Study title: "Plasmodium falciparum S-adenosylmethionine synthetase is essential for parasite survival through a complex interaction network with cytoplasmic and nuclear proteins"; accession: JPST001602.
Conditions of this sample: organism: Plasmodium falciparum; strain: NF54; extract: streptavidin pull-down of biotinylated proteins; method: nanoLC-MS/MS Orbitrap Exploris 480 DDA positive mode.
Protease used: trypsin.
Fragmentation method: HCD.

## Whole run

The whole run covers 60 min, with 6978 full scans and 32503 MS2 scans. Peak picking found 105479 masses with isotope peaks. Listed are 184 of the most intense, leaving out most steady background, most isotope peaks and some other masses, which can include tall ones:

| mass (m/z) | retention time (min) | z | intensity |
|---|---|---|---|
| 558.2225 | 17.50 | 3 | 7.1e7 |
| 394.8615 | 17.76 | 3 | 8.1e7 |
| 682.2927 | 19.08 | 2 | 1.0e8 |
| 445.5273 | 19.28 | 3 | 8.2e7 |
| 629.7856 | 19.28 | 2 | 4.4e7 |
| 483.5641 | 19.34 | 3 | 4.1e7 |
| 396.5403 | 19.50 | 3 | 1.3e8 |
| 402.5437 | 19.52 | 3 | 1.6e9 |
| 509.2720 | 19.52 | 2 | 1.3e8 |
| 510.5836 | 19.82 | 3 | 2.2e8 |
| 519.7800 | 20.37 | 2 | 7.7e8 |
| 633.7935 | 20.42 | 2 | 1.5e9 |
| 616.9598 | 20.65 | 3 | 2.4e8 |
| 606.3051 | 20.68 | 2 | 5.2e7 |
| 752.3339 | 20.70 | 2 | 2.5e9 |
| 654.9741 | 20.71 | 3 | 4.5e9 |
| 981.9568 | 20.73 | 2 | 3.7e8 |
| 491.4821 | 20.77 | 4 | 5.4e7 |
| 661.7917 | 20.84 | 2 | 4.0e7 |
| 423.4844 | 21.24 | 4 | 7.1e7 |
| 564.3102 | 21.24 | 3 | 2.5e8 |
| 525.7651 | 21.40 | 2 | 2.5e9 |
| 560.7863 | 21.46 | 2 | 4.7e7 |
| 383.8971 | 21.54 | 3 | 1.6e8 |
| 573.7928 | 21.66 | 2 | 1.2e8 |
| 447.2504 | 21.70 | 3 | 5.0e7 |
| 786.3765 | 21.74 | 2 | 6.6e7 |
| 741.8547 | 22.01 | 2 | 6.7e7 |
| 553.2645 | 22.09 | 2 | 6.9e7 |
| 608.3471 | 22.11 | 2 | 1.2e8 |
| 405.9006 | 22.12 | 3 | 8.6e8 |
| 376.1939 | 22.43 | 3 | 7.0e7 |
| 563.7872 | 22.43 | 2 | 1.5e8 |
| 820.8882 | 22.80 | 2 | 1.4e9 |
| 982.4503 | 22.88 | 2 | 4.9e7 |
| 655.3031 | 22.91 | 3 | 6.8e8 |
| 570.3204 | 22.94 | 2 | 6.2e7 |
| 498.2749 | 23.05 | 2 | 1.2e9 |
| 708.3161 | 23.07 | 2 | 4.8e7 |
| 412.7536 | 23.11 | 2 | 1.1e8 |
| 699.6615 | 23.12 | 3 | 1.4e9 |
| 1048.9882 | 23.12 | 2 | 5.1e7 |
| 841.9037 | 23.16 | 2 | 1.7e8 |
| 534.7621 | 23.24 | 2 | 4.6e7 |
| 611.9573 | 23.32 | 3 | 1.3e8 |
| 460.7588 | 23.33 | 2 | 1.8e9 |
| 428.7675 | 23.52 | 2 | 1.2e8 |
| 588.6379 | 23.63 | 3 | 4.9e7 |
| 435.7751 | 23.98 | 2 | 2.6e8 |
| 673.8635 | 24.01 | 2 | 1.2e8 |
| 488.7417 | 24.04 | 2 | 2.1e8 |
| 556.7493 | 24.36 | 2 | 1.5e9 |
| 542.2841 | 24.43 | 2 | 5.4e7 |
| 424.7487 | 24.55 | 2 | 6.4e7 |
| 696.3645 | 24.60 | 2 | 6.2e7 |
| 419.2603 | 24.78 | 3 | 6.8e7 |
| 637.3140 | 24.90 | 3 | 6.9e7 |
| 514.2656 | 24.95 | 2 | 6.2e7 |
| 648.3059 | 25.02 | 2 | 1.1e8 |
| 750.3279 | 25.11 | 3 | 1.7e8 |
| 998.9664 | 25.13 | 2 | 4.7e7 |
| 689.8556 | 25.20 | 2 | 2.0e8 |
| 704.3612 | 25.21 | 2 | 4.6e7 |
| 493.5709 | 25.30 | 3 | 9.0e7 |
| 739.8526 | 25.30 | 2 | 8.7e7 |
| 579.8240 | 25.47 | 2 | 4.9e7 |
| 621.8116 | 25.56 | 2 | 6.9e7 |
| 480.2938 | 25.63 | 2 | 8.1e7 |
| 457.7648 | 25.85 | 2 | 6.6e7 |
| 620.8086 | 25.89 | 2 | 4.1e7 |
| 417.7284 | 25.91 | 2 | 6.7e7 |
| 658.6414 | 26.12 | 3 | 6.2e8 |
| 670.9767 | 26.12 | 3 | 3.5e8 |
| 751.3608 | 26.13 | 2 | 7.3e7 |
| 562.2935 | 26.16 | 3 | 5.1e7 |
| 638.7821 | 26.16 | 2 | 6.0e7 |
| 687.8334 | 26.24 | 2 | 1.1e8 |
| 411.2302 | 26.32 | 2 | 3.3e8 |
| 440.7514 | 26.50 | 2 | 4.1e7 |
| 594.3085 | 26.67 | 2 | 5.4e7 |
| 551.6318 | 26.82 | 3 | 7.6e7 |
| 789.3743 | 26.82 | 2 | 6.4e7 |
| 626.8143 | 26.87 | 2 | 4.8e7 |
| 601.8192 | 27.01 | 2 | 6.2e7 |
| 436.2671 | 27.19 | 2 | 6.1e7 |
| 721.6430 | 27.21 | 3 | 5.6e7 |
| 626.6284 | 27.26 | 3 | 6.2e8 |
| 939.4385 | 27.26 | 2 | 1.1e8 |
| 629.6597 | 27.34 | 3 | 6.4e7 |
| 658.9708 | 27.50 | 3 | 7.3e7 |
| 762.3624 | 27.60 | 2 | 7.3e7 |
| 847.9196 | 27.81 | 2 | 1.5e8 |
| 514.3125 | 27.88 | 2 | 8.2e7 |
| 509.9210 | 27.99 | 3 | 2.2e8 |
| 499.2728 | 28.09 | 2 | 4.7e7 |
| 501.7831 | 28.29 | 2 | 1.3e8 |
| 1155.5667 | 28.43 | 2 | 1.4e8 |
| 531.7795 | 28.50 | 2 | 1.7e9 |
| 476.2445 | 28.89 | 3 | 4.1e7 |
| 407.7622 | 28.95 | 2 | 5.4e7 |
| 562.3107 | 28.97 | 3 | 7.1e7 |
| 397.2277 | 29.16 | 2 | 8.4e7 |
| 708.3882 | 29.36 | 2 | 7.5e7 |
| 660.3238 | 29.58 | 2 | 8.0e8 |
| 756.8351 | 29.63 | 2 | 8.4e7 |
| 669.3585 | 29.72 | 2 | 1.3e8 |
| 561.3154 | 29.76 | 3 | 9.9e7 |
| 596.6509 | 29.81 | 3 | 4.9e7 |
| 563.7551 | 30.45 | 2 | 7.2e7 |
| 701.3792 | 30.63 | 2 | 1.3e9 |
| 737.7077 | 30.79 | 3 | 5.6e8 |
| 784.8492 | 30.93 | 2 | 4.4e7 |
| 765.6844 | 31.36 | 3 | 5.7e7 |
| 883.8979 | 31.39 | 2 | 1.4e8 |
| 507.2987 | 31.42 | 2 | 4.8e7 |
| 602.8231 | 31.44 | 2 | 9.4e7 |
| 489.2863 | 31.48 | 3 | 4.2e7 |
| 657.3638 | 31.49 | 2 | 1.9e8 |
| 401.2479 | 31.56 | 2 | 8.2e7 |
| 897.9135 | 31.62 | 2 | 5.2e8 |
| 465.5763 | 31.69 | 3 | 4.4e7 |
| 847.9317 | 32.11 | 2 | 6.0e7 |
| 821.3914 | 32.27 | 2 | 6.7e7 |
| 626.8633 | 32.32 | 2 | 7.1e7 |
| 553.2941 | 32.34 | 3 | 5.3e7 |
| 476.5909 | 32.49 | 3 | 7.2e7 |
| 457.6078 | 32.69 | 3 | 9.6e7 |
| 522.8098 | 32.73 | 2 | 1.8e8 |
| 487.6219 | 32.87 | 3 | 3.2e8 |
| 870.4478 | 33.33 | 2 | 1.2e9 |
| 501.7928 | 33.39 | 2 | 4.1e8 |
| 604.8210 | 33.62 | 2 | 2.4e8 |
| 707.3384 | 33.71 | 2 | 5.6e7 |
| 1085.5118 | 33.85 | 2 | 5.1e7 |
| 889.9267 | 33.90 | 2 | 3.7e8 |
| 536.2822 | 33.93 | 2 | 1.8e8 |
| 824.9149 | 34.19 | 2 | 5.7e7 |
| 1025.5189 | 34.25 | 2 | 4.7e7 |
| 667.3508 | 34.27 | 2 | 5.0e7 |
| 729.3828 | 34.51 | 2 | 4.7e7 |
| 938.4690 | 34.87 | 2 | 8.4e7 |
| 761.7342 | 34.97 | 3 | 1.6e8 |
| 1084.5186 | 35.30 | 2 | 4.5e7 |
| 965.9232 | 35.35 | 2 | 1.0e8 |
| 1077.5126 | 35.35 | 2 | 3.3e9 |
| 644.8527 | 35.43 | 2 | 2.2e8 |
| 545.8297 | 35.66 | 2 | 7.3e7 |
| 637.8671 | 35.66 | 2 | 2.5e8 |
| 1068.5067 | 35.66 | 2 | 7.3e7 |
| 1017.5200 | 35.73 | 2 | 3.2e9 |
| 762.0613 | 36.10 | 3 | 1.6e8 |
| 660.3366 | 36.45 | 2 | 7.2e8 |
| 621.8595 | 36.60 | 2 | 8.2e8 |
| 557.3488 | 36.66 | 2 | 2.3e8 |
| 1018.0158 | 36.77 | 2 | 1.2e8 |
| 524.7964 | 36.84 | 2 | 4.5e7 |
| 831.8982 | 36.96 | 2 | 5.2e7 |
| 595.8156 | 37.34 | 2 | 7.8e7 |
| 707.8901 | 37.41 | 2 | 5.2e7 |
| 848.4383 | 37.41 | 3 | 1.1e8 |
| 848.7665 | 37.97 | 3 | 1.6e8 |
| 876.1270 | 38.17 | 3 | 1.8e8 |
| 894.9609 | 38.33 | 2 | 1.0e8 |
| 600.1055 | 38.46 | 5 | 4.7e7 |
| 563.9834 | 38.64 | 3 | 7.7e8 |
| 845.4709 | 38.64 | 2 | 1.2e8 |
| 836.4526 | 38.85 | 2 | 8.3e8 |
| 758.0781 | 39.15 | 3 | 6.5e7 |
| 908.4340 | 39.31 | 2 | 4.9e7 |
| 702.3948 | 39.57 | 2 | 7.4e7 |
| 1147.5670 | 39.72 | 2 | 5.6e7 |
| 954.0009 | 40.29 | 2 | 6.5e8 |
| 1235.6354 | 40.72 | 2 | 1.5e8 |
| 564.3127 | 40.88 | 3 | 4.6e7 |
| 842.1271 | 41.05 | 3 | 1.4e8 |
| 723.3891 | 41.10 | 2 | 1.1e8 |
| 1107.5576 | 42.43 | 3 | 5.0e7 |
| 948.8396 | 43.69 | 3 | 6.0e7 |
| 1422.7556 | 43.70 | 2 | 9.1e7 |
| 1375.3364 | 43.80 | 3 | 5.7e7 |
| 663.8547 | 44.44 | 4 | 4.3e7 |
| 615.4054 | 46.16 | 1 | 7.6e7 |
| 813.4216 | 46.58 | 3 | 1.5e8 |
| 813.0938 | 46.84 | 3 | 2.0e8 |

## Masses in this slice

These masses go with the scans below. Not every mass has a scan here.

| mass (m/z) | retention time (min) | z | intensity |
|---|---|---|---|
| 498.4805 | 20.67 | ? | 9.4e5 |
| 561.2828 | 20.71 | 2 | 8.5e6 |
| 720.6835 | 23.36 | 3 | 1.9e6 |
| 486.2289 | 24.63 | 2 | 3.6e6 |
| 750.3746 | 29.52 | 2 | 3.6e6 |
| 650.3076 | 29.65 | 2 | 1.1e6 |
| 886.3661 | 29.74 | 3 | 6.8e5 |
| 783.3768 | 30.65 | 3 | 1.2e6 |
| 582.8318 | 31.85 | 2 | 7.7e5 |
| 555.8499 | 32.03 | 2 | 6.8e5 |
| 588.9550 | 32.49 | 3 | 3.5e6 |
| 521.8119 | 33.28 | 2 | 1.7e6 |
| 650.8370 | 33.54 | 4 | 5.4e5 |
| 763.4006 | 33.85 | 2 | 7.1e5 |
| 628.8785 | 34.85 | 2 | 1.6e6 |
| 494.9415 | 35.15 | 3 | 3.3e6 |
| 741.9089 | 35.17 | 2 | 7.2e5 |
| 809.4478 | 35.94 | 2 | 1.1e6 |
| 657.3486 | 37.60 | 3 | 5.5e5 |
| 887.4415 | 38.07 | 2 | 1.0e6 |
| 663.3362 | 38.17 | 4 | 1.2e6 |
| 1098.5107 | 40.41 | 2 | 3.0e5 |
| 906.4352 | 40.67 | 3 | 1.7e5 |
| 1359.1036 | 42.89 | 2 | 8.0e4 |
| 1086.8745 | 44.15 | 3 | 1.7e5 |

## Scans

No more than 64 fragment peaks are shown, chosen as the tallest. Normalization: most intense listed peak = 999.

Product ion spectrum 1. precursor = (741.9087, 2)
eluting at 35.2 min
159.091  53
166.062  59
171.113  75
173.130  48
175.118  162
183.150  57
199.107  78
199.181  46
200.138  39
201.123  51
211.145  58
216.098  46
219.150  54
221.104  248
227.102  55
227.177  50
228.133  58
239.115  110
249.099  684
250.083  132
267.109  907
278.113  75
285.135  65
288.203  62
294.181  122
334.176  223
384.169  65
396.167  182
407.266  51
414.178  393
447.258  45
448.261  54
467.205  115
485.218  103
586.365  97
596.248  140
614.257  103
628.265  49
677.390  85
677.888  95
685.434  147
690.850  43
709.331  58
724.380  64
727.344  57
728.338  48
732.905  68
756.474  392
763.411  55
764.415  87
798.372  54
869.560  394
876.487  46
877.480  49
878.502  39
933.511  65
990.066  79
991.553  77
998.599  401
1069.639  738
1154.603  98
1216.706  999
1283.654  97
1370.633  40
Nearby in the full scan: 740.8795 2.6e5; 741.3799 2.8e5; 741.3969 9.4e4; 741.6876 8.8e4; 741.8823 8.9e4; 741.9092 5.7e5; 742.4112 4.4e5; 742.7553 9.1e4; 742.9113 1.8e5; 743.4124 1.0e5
Sequence: EHFAELAVNAILR
Confidence: firm, 99%
Not ruled out: -
Peaks accounted for:
171.113: int(AV)
175.118: y1
199.181: int(IL-CO)
227.177: int(IL)
239.115: a2
249.099: b2-H2O
267.109: b2
285.135: int(HF)
288.203: y2
396.167: b3-H2O
414.178: b3
467.205: b4-H2O
485.218: b4
586.365: y5
596.248: b5-H2O
614.257: b5
677.390: y12++
677.888: y12++ 13C
685.434: y6
709.331: b6-H2O
727.344: b6
732.905: p-H2O++
756.474: y7
798.372: b7
869.560: y8
998.599: y9
1069.639: y10
1216.706: y11

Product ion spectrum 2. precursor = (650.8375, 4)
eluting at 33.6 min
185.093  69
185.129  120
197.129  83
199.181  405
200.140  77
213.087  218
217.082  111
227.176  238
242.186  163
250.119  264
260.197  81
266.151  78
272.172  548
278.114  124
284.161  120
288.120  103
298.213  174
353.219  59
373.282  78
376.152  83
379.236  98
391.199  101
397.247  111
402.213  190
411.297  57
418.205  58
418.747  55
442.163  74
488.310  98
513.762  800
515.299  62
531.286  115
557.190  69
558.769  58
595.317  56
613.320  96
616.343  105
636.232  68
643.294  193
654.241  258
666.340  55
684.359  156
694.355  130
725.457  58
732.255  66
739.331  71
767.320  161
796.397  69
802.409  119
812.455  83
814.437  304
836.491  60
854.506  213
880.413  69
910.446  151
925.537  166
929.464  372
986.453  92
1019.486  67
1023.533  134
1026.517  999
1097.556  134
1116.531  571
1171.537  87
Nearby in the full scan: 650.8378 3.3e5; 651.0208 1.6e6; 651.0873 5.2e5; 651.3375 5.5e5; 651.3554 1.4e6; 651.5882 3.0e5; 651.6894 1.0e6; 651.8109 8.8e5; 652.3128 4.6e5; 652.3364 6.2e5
Sequence: unknown

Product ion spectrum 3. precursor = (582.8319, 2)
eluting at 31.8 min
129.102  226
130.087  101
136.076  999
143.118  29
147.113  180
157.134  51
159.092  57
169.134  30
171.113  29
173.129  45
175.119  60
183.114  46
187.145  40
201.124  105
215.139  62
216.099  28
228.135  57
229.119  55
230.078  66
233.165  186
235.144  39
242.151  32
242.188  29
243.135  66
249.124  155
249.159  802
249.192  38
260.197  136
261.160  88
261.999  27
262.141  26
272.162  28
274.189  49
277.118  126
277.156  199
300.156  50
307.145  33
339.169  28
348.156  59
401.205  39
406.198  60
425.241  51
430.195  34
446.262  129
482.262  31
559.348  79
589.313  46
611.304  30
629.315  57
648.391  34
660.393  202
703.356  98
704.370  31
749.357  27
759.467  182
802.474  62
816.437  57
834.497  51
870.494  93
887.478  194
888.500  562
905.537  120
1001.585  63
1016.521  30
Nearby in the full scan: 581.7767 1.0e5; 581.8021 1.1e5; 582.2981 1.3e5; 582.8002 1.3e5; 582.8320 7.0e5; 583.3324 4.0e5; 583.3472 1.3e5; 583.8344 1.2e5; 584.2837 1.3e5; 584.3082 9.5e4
Sequence: YIEVTLGEIK
Confidence: firm, 99%
Not ruled out: -
Peaks accounted for:
129.102: y1-H2O
130.087: y1-NH3
136.076: immonium Y
143.118: int(LG-CO)
147.113: y1
171.113: int(LG)
173.129: int(VT-CO)
183.114: int(VT-H2O)
187.145: int(TL-CO)
201.124: int(VT)
215.139: int(TL)
229.119: int(EV)
242.188: y2-H2O
243.135: int(IE)
249.159: a2
260.197: y2
272.162: int(TLG)
277.156: b2
300.156: int(LGE)
401.205: int(TLGE)
406.198: b3
446.262: y4
559.348: y5
660.393: y6
759.467: y7
870.494: y8-H2O
888.500: y8
1001.585: y9

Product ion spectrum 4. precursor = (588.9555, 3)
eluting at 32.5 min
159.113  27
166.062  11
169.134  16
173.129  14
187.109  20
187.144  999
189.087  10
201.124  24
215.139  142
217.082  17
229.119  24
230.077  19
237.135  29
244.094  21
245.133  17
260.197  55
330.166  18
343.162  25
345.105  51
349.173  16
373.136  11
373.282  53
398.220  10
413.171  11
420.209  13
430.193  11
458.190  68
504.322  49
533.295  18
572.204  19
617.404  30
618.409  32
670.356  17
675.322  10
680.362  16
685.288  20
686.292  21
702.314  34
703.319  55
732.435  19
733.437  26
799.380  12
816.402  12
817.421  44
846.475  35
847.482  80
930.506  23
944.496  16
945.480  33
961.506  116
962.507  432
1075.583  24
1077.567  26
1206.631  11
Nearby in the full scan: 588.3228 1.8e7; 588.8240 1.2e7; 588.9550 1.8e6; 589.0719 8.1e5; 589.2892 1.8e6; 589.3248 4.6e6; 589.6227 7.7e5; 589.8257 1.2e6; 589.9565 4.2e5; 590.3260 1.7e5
Sequence: VSENEEFIFHLASDK
Confidence: good, 90%
Not ruled out: -
Peaks accounted for:
159.113: a2
187.109: b2
349.173: y3
413.171: b4-NH3
420.209: y4
430.193: b4
533.295: y5
670.356: y6
817.421: y7
930.506: y8
1077.567: y9
1206.631: y10

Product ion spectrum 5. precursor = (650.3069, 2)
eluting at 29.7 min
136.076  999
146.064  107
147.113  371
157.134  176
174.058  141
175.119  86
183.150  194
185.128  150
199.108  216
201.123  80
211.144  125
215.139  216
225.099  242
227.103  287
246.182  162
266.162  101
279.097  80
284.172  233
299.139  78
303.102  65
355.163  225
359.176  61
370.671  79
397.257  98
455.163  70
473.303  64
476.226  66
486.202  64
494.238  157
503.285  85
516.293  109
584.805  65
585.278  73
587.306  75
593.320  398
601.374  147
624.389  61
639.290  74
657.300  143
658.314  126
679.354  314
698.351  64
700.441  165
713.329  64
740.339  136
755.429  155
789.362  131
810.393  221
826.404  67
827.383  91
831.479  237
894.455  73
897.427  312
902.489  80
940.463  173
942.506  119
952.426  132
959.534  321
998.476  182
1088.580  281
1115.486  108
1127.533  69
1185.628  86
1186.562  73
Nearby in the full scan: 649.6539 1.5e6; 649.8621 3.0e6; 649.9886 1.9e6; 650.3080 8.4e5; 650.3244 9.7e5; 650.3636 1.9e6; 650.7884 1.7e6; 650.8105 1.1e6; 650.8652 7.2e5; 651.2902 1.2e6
Sequence: IAYYMNSFYK
Confidence: firm, 99%
Not ruled out: -
Peaks accounted for:
136.076: immonium Y
147.113: y1
157.134: a2
185.128: b2
658.314: y5
789.362: y6
952.426: y7
1115.486: y8
Further peaks fit a co-eluting peptide: LPEQMVQNIVK (2+), giving b2 211.144, y2 246.182, b6 698.351, y6 700.441, y7 831.479, b8 940.463, y8 959.534, y9 1088.580, y10 1185.628

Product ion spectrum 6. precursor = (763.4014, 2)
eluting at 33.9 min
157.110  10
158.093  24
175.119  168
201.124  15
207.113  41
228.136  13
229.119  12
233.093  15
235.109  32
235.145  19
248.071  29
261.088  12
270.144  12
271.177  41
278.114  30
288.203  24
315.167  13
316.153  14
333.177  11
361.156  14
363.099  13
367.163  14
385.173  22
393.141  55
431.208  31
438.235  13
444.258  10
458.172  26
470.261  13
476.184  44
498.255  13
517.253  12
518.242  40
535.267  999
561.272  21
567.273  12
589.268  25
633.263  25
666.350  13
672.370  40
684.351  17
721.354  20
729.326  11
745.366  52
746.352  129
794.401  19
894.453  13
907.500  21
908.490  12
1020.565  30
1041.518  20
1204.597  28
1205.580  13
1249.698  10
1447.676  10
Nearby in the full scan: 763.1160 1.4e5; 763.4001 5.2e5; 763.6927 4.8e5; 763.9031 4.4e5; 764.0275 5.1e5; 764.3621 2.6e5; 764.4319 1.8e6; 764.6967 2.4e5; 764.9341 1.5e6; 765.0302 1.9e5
Sequence: YNDILINLEYQK
Confidence: good, 90%
Not ruled out: -
Peaks accounted for:
261.088: b2-NH3
278.114: b2
393.141: b3
438.235: y3
567.273: y4
794.401: y6
907.500: y7
1020.565: y8

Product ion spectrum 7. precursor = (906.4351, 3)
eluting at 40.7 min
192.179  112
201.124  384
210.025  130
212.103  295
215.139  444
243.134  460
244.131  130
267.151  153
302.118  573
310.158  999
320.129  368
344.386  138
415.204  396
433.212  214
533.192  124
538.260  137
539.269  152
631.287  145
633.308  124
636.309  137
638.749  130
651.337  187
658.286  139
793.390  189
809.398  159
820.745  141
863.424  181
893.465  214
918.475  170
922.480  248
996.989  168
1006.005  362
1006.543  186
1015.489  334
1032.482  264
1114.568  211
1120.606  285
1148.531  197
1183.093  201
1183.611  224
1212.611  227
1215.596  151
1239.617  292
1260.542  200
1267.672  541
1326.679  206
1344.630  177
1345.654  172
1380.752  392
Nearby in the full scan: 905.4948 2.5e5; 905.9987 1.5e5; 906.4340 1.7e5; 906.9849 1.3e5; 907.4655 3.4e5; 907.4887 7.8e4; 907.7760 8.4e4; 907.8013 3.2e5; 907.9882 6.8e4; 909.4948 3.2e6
Sequence: DLYEHINFNNIESISNYLNNYK
Confidence: good, 90%
Not ruled out: -
Peaks accounted for:
201.124: a2
538.260: y4
651.337: y5
658.286: b5
1015.489: y8
1032.482: b8
1215.596: y10
1260.542: b10
1344.630: y11

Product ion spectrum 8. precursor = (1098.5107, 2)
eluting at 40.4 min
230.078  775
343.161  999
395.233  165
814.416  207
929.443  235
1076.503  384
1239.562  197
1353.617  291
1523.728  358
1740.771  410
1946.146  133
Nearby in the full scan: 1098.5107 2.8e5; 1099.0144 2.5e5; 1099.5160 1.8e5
Sequence: NDIIGC[+57.0215]GINYFDNSAFFTK
Confidence: firm, 99%
Not ruled out: -
Peaks accounted for:
230.078: b2
343.161: b3
395.233: y3
814.416: y7
929.443: y8
1076.503: y9
1239.562: y10
1353.617: y11
1523.728: y13
1740.771: y15

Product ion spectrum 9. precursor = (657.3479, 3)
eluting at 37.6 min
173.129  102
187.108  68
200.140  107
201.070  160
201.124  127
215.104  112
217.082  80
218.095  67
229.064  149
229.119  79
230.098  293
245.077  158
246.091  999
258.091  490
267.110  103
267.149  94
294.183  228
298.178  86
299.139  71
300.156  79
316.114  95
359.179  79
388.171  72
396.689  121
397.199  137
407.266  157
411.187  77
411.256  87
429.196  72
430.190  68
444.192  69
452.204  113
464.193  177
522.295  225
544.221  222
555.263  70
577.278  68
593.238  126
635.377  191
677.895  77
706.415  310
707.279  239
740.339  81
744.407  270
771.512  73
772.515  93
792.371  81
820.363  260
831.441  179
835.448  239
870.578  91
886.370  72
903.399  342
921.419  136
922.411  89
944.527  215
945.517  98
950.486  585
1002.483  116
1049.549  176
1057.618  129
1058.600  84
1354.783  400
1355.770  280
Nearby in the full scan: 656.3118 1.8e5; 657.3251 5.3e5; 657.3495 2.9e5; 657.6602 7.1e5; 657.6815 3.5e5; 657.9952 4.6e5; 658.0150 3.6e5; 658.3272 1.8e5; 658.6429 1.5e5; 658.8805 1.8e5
Sequence: MNIPC[+57.0215]PSLILSPHLYSK
Confidence: good, 90%
Not ruled out: -
Peaks accounted for:
218.095: a2
229.064: b2-NH3
246.091: b2
298.178: int(PSL)
359.179: b3
555.263: int(PC[+57.0215]PSL)
677.895: y12++
744.407: y6
831.441: y7
944.527: y8
1057.618: y9
1354.783: y12
Further peaks fit a co-eluting peptide: YYHENLTVDEALDIFK (3+), giving y2 294.183, y3 407.266, b3 464.193, y4 522.295, b4 593.238, y5 635.377, y6 706.415, b5 707.279, b6 820.363, b7 921.419, y8 950.486

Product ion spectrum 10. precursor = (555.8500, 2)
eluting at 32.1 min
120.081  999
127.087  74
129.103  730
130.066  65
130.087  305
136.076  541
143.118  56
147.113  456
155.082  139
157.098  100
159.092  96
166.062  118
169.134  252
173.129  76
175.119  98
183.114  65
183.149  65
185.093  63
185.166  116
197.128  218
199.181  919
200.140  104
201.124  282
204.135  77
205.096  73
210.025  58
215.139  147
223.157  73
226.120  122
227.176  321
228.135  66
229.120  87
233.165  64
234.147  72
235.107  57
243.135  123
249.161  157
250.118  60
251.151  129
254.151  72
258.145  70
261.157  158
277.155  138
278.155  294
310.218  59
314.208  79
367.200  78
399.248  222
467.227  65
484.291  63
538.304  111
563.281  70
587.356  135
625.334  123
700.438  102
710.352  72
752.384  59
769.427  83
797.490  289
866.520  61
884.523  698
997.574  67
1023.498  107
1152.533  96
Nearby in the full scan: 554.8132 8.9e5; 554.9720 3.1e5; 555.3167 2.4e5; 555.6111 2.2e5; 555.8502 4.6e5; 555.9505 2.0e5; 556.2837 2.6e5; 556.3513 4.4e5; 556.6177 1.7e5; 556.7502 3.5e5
Sequence: IISPINNVLK
Confidence: firm, 99%
Not ruled out: -
Peaks accounted for:
129.103: y1-H2O
130.087: y1-NH3
147.113: y1
199.181: a2
227.176: b2
314.208: b3
399.248: y7++
587.356: y5
700.438: y6
797.490: y7
884.523: y8

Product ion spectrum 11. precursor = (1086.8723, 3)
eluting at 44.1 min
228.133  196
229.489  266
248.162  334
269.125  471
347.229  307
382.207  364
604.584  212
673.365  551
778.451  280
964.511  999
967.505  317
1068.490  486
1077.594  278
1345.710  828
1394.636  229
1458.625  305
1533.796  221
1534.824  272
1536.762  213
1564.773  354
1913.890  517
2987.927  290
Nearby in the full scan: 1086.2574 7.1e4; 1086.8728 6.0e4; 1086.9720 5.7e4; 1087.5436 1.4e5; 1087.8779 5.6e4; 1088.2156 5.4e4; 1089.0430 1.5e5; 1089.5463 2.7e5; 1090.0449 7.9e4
Sequence: DLNINLFHPEEEIFSDPGNIGEGGFGIVTK
Confidence: good, 90%
Not ruled out: -
Peaks accounted for:
228.133: int(LN)
248.162: y2
269.125: int(PGN)
347.229: y3
382.207: int(PGNI)
673.365: y14++
778.451: y8
964.511: y10
967.505: b8
1077.594: y11
1345.710: y14
1564.773: b13
1913.890: b16

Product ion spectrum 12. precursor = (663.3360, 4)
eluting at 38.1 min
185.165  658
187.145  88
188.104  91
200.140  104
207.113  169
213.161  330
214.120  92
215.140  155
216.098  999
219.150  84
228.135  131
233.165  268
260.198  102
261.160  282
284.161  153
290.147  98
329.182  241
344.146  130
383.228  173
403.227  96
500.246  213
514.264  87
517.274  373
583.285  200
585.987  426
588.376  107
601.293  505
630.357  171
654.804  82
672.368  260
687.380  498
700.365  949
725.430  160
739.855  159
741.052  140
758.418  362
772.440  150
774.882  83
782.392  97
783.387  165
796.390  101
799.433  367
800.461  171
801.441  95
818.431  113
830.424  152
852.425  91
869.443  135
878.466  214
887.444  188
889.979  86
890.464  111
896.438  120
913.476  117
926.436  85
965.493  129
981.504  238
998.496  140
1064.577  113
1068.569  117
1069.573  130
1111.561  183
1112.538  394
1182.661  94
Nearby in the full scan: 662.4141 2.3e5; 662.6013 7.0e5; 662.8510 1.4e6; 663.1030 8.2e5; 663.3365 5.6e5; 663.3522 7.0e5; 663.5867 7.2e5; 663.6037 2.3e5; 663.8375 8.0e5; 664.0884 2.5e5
Sequence: unassigned

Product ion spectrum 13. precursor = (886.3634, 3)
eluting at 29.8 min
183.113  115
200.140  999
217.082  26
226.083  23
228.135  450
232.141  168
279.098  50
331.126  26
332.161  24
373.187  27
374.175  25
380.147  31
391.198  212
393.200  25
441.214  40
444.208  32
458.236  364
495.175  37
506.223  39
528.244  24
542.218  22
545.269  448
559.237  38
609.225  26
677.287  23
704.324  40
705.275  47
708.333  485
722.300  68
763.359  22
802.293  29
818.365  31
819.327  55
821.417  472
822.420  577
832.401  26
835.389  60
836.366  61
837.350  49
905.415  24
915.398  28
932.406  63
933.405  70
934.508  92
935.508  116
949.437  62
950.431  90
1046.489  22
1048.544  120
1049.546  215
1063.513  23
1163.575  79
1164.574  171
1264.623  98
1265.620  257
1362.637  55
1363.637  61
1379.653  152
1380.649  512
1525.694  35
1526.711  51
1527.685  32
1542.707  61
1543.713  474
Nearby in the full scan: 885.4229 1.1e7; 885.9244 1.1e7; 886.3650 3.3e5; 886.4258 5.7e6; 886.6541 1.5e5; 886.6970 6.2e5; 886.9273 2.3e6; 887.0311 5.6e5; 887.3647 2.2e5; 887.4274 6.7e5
Sequence: ENDENKNVEEEDDDFMDAIEEK
Confidence: tentative, 60%
Not ruled out: -
Peaks accounted for:
226.083: b2-H2O
331.126: a3
818.365: y7-NH3
835.389: y7
Further peaks fit a co-eluting peptide: NLYDTDNIIYSPEGR (2+), giving b2 228.135, y2 232.141, b3 391.198, y4 458.236, b4 506.223, y5 545.269, y6 708.333, b6 722.300, y7 821.417, y9 1048.544, y10 1163.575, y11 1264.623, y13 1542.707

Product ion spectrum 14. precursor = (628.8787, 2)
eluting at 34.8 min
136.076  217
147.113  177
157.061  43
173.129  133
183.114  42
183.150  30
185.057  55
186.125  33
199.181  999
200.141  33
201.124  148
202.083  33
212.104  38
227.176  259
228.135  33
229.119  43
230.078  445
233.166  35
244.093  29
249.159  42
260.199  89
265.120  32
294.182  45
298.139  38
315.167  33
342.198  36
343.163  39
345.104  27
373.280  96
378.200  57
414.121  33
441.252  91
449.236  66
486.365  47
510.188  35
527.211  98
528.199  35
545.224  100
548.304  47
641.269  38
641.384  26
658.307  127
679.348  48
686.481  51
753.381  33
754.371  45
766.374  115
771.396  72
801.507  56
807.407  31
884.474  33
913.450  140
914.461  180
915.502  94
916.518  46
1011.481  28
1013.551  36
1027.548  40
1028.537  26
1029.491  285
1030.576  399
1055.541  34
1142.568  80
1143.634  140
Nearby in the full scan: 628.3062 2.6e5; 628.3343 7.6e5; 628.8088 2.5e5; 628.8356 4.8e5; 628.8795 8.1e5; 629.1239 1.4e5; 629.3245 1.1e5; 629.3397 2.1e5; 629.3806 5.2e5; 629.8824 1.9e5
Sequence: IIDNDSLILLK
Confidence: firm, 99%
Not ruled out: -
Peaks accounted for:
147.113: y1
173.129: int(SL-CO)
183.114: int(SL-H2O)
199.181: a2
201.124: int(SL)
202.083: int(DN-CO)
227.176: b2
229.119: int(ID)
230.078: int(DN)
260.199: y2
342.198: b3
343.163: int(IDN)
345.104: int(DND)
373.280: y3
486.365: y4
641.269: b6-NH3
658.307: b6
686.481: y6
753.381: b7-H2O
754.371: b7-NH3
771.396: b7
801.507: y7
884.474: b8
1013.551: y9-NH3
1030.576: y9

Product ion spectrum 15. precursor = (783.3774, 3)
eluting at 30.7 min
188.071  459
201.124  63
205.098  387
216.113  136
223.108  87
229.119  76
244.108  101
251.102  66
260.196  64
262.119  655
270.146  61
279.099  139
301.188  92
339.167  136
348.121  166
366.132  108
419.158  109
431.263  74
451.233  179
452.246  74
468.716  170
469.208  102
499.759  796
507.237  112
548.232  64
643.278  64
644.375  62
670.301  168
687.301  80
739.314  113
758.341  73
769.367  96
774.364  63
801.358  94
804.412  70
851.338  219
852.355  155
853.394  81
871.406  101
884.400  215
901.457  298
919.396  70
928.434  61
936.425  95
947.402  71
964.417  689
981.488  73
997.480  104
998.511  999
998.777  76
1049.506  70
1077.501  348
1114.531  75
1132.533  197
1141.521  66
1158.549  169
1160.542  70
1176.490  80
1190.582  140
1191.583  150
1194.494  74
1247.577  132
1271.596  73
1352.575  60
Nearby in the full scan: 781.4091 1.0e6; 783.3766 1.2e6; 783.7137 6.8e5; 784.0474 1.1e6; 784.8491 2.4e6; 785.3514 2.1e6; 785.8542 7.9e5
Sequence: YSAYHDNIILC[+57.0215]PPC[+57.0215]NVGNIK
Confidence: firm, 99%
Not ruled out: -
Peaks accounted for:
223.108: a2
251.102: b2
260.196: y2
431.263: y4
451.233: y8++
499.759: y9++
644.375: y6
804.412: y7
851.338: b7
901.457: y8
936.425: a8
947.402: b8-NH3
964.417: b8
981.488: y9-NH3
998.511: y9
1049.506: y18++
1077.501: b9
1141.521: y10-NH3
1158.549: y10
1190.582: b10
1191.583: b10 13C
Further peaks fit a co-eluting peptide: DKDVNDSNTISYIDVYSMNR (3+), giving y4 507.237, y5 670.301, b6 687.301, y6 769.367, y7 884.400, y8 997.480, y9 1160.542, y10 1247.577

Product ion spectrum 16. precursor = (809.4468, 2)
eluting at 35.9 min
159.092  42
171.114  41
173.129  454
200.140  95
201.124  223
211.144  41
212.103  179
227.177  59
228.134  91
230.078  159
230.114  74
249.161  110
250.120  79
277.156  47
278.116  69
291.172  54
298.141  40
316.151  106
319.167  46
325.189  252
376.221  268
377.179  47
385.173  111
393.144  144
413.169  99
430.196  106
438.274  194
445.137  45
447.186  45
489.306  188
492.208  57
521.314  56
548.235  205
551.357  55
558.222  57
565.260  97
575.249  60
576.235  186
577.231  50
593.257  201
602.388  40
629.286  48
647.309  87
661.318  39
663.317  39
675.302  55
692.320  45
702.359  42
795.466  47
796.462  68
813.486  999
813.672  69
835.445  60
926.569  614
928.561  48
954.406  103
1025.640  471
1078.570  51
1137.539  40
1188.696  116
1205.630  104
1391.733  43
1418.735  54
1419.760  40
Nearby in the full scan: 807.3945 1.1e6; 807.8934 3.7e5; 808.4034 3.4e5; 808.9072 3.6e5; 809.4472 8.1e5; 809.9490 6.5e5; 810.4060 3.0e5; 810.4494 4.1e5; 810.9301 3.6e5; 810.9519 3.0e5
Sequence: SLDNYVLPNIITQK
Confidence: firm, 99%
Not ruled out: -
Peaks accounted for:
173.129: a2
200.140: int(NI-CO)
201.124: b2
211.144: int(LP)
212.103: int(PN)
227.177: int(II)
228.134: int(NI)
230.078: int(DN)
230.114: int(TQ)
250.120: int(NY-CO)
278.116: int(NY)
298.141: b3-H2O
316.151: b3
325.189: int(LPN)
376.221: y3
393.144: int(DNY)
413.169: b4-NH3
430.196: b4
438.274: int(LPNI)
489.306: y4
492.208: int(DNYV)
565.260: a5
575.249: b5-H2O
576.235: b5-NH3
593.257: b5
602.388: y5
675.302: b6-NH3
692.320: b6
796.462: y7-NH3
813.486: y7
926.569: y8
1025.640: y9
1188.696: y10

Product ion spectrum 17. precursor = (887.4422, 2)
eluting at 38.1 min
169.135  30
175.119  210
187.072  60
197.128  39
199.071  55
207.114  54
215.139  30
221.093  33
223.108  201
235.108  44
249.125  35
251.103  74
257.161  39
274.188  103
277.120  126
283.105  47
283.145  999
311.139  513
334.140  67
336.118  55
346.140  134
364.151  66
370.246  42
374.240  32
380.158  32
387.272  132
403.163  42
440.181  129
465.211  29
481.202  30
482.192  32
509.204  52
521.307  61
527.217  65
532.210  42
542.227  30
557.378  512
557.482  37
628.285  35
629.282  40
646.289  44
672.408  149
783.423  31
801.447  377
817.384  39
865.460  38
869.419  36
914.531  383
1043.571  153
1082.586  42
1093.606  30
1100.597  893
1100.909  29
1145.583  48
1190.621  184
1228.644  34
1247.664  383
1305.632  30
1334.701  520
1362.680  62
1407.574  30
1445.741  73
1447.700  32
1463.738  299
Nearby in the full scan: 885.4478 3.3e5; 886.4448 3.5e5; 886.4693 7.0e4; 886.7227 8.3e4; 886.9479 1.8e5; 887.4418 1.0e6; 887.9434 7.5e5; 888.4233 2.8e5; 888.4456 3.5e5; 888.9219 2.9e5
Sequence: YFESFGEIEDGIIVR
Confidence: firm, 99%
Not ruled out: -
Peaks accounted for:
175.119: y1
187.072: int(GE)
207.114: int(SF-CO)
235.108: int(SF)
249.125: int(FE-CO)
257.161: y2-NH3
274.188: y2
277.120: int(FE)
283.145: a2
311.139: b2
334.140: int(FGE)
346.140: int(FES-H2O)
364.151: int(FES)
370.246: y3-NH3
387.272: y3
440.181: b3
509.204: b4-H2O
527.217: b4
557.378: y5
672.408: y6
801.447: y7
914.531: y8
1043.571: y9
1082.586: y10-H2O
1100.597: y10
1247.664: y11
1334.701: y12
1445.741: y13-H2O
1463.738: y13

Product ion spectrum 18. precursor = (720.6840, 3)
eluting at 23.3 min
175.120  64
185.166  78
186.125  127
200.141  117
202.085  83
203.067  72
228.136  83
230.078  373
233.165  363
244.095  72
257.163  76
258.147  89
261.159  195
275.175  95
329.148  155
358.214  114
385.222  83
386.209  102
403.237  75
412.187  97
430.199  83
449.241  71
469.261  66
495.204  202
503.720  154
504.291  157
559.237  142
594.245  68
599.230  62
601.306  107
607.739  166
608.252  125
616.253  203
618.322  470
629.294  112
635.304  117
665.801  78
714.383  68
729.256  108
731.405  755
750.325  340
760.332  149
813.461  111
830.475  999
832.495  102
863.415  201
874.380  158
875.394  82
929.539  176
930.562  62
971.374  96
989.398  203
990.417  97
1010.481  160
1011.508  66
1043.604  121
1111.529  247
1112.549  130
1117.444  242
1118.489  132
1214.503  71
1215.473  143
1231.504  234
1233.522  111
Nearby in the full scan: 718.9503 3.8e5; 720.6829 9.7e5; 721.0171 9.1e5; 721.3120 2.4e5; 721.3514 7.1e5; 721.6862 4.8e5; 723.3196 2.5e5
Sequence: FIAHC[+57.0215]MNDQNVVINTQQK
Confidence: firm, 99%
Not ruled out: -
Peaks accounted for:
200.141: int(IN-CO)
202.085: int(ND-CO)
228.136: int(IN)
230.078: int(ND)
233.165: a2
244.095: int(DQ)
257.163: y2-H2O
258.147: y2-NH3
261.159: b2
275.175: y2
385.222: y3-H2O
386.209: y3-NH3
403.237: y3
469.261: b4
495.204: b8++
559.237: b9++
607.739: b10-NH3++
616.253: b10++
618.322: y5
629.294: b5
714.383: y6-NH3
731.405: y6
760.332: b6
813.461: y7-NH3
830.475: y7
874.380: b7
929.539: y8
971.374: b8-H2O
989.398: b8
1043.604: y9
1117.444: b9
1231.504: b10

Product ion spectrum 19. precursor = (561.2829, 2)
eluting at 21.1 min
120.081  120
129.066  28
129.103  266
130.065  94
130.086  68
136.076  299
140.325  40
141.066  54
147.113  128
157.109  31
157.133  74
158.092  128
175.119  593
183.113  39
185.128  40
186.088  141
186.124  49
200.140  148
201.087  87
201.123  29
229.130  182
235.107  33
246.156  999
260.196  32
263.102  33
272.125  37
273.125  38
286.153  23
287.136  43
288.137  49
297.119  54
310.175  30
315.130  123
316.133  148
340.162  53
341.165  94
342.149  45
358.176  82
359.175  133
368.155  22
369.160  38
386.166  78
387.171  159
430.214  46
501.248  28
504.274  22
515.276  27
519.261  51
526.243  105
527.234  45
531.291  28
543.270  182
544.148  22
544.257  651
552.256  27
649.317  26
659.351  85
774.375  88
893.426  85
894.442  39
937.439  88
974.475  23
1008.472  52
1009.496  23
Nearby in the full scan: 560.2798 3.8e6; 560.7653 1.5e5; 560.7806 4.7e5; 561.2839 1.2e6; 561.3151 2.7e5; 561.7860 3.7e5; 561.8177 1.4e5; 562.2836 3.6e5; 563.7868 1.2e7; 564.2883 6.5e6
Sequence: LAYDQLNER
Confidence: firm, 99%
Not ruled out: -
Peaks accounted for:
136.076: immonium Y
157.109: y1-H2O
157.133: a2
158.092: y1-NH3
175.119: y1
185.128: b2
286.153: y2-H2O
287.136: y2-NH3
531.291: y4
659.351: y5
774.375: y6
937.439: y7
1008.472: y8

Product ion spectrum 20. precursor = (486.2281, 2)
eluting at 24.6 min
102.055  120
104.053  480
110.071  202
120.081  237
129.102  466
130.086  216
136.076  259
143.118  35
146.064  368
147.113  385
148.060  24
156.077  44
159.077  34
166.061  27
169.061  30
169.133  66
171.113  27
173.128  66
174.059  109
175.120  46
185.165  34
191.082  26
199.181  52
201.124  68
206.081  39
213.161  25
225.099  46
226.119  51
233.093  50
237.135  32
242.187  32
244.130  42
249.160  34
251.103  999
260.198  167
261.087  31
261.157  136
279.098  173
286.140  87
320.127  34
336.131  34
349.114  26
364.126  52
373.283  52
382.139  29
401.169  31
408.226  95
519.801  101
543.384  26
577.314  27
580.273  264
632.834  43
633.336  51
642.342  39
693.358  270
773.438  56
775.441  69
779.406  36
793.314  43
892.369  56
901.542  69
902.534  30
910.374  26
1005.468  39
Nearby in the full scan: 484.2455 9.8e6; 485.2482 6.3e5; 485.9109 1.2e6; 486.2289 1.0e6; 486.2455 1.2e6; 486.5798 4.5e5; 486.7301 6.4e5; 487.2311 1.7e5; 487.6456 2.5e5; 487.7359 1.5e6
Sequence: DYLGDFNK
Confidence: firm, 99%
Not ruled out: -
Peaks accounted for:
120.081: immonium F
129.102: y1-H2O
130.086: y1-NH3
136.076: immonium Y
143.118: int(LG-CO)
147.113: y1
171.113: int(LG)
244.130: y2-NH3
251.103: a2
261.087: b2-H2O
261.157: y2
279.098: b2
286.140: int(LGD)
320.127: int(GDF)
408.226: y3
580.273: y5
693.358: y6

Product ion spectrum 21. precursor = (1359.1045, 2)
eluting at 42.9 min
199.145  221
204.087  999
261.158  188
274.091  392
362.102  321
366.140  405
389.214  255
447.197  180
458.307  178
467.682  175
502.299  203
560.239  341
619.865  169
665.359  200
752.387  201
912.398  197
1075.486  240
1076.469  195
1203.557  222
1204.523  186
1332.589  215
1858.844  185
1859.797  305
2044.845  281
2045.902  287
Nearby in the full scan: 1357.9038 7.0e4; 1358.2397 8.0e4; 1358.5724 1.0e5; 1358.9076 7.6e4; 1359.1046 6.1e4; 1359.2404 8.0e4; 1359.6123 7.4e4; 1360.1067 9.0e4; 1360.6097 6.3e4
Sequence: VVMDDIWFDTYEQYC[+57.0215]SYLQNK
Confidence: firm, 99%
Not ruled out: -
Peaks accounted for:
199.145: b2
261.158: y2
362.102: int(MDD)
389.214: y3
502.299: y4
560.239: b5
665.359: y5
752.387: y6
1075.486: y8
1203.557: y9
1204.523: b10-H2O
1332.589: y10
2044.845: y15

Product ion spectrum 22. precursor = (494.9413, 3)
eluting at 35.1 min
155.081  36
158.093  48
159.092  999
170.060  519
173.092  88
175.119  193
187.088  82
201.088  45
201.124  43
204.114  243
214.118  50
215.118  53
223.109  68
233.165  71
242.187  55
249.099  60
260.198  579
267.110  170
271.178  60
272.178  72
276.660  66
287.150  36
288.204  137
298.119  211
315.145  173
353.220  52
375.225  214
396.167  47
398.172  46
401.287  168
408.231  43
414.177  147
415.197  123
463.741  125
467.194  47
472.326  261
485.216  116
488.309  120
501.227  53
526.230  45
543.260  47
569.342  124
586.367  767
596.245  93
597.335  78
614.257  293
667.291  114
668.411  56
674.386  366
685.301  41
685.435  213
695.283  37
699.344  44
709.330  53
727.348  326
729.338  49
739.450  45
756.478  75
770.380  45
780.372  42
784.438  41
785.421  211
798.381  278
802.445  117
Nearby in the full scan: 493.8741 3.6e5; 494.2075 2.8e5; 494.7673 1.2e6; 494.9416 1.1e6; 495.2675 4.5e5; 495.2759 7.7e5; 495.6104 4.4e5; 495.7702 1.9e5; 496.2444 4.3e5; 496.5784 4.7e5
The same neutral mass as scan 1, in a different charge state and at about the same time. Recurring here: that scan's b5, b6, b7, y1, y2, y5, y6 and y7.
Sequence: EHFAELAVNAILR
Confidence: firm, 99%
Not ruled out: -
Peaks accounted for:
158.093: y1-NH3
173.092: int(AE-CO)
175.119: y1
201.088: int(AE)
214.118: int(VN)
249.099: b2-H2O
267.110: b2
271.178: y2-NH3
288.204: y2
396.167: b3-H2O
401.287: y3
414.177: b3
472.326: y4
485.216: b4
569.342: y5-NH3
586.367: y5
596.245: b5-H2O
614.257: b5
668.411: y6-NH3
685.435: y6
699.344: a6
709.330: b6-H2O
727.348: b6
739.450: y7-NH3
756.478: y7
780.372: b7-H2O
798.381: b7

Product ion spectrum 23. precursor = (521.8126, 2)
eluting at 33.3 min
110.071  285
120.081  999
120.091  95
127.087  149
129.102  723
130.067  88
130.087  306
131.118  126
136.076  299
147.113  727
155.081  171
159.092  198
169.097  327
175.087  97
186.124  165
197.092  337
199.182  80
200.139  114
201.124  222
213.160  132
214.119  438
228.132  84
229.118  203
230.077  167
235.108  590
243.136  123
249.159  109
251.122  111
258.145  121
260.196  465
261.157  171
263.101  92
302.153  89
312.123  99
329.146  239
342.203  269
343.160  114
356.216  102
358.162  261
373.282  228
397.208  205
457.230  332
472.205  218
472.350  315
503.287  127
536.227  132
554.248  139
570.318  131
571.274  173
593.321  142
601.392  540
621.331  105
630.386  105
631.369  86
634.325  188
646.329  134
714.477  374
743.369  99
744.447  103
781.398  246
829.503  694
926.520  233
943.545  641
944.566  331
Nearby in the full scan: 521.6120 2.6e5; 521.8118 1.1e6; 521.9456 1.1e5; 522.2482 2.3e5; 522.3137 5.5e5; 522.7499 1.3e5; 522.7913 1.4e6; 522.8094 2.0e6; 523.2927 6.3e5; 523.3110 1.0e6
Sequence: NEDLVIVIK
Confidence: tentative, 55%
Not ruled out: -
Peaks accounted for:
129.102: y1-H2O
130.087: y1-NH3
147.113: y1
260.196: y2
472.205: b4
472.350: y4
554.248: b5-NH3
571.274: b5

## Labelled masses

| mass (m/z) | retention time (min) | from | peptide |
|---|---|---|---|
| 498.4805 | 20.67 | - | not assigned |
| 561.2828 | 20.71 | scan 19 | LAYDQLNER |
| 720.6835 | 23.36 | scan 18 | FIAHC[+57.0215]MNDQNVVINTQQK |
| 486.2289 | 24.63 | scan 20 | DYLGDFNK |
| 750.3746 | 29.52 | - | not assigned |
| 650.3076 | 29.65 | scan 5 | IAYYMNSFYK |
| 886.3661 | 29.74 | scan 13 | ENDENKNVEEEDDDFMDAIEEK (uncertain) |
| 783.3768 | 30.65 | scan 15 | YSAYHDNIILC[+57.0215]PPC[+57.0215]NVGNIK |
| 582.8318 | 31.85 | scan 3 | YIEVTLGEIK |
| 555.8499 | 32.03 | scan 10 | IISPINNVLK |
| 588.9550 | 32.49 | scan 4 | VSENEEFIFHLASDK |
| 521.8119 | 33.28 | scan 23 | NEDLVIVIK (uncertain) |
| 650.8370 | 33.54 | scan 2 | not assigned |
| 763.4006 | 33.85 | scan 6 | YNDILINLEYQK |
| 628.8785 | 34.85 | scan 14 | IIDNDSLILLK |
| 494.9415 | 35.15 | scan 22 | EHFAELAVNAILR |
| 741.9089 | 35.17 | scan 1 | EHFAELAVNAILR |
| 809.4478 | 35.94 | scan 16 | SLDNYVLPNIITQK |
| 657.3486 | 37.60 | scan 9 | MNIPC[+57.0215]PSLILSPHLYSK |
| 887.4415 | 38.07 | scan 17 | YFESFGEIEDGIIVR |
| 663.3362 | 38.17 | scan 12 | not assigned |
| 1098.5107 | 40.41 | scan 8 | NDIIGC[+57.0215]GINYFDNSAFFTK |
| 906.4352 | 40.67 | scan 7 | DLYEHINFNNIESISNYLNNYK |
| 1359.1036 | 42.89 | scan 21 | VVMDDIWFDTYEQYC[+57.0215]SYLQNK |
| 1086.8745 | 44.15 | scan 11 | DLNINLFHPEEEIFSDPGNIGEGGFGIVTK |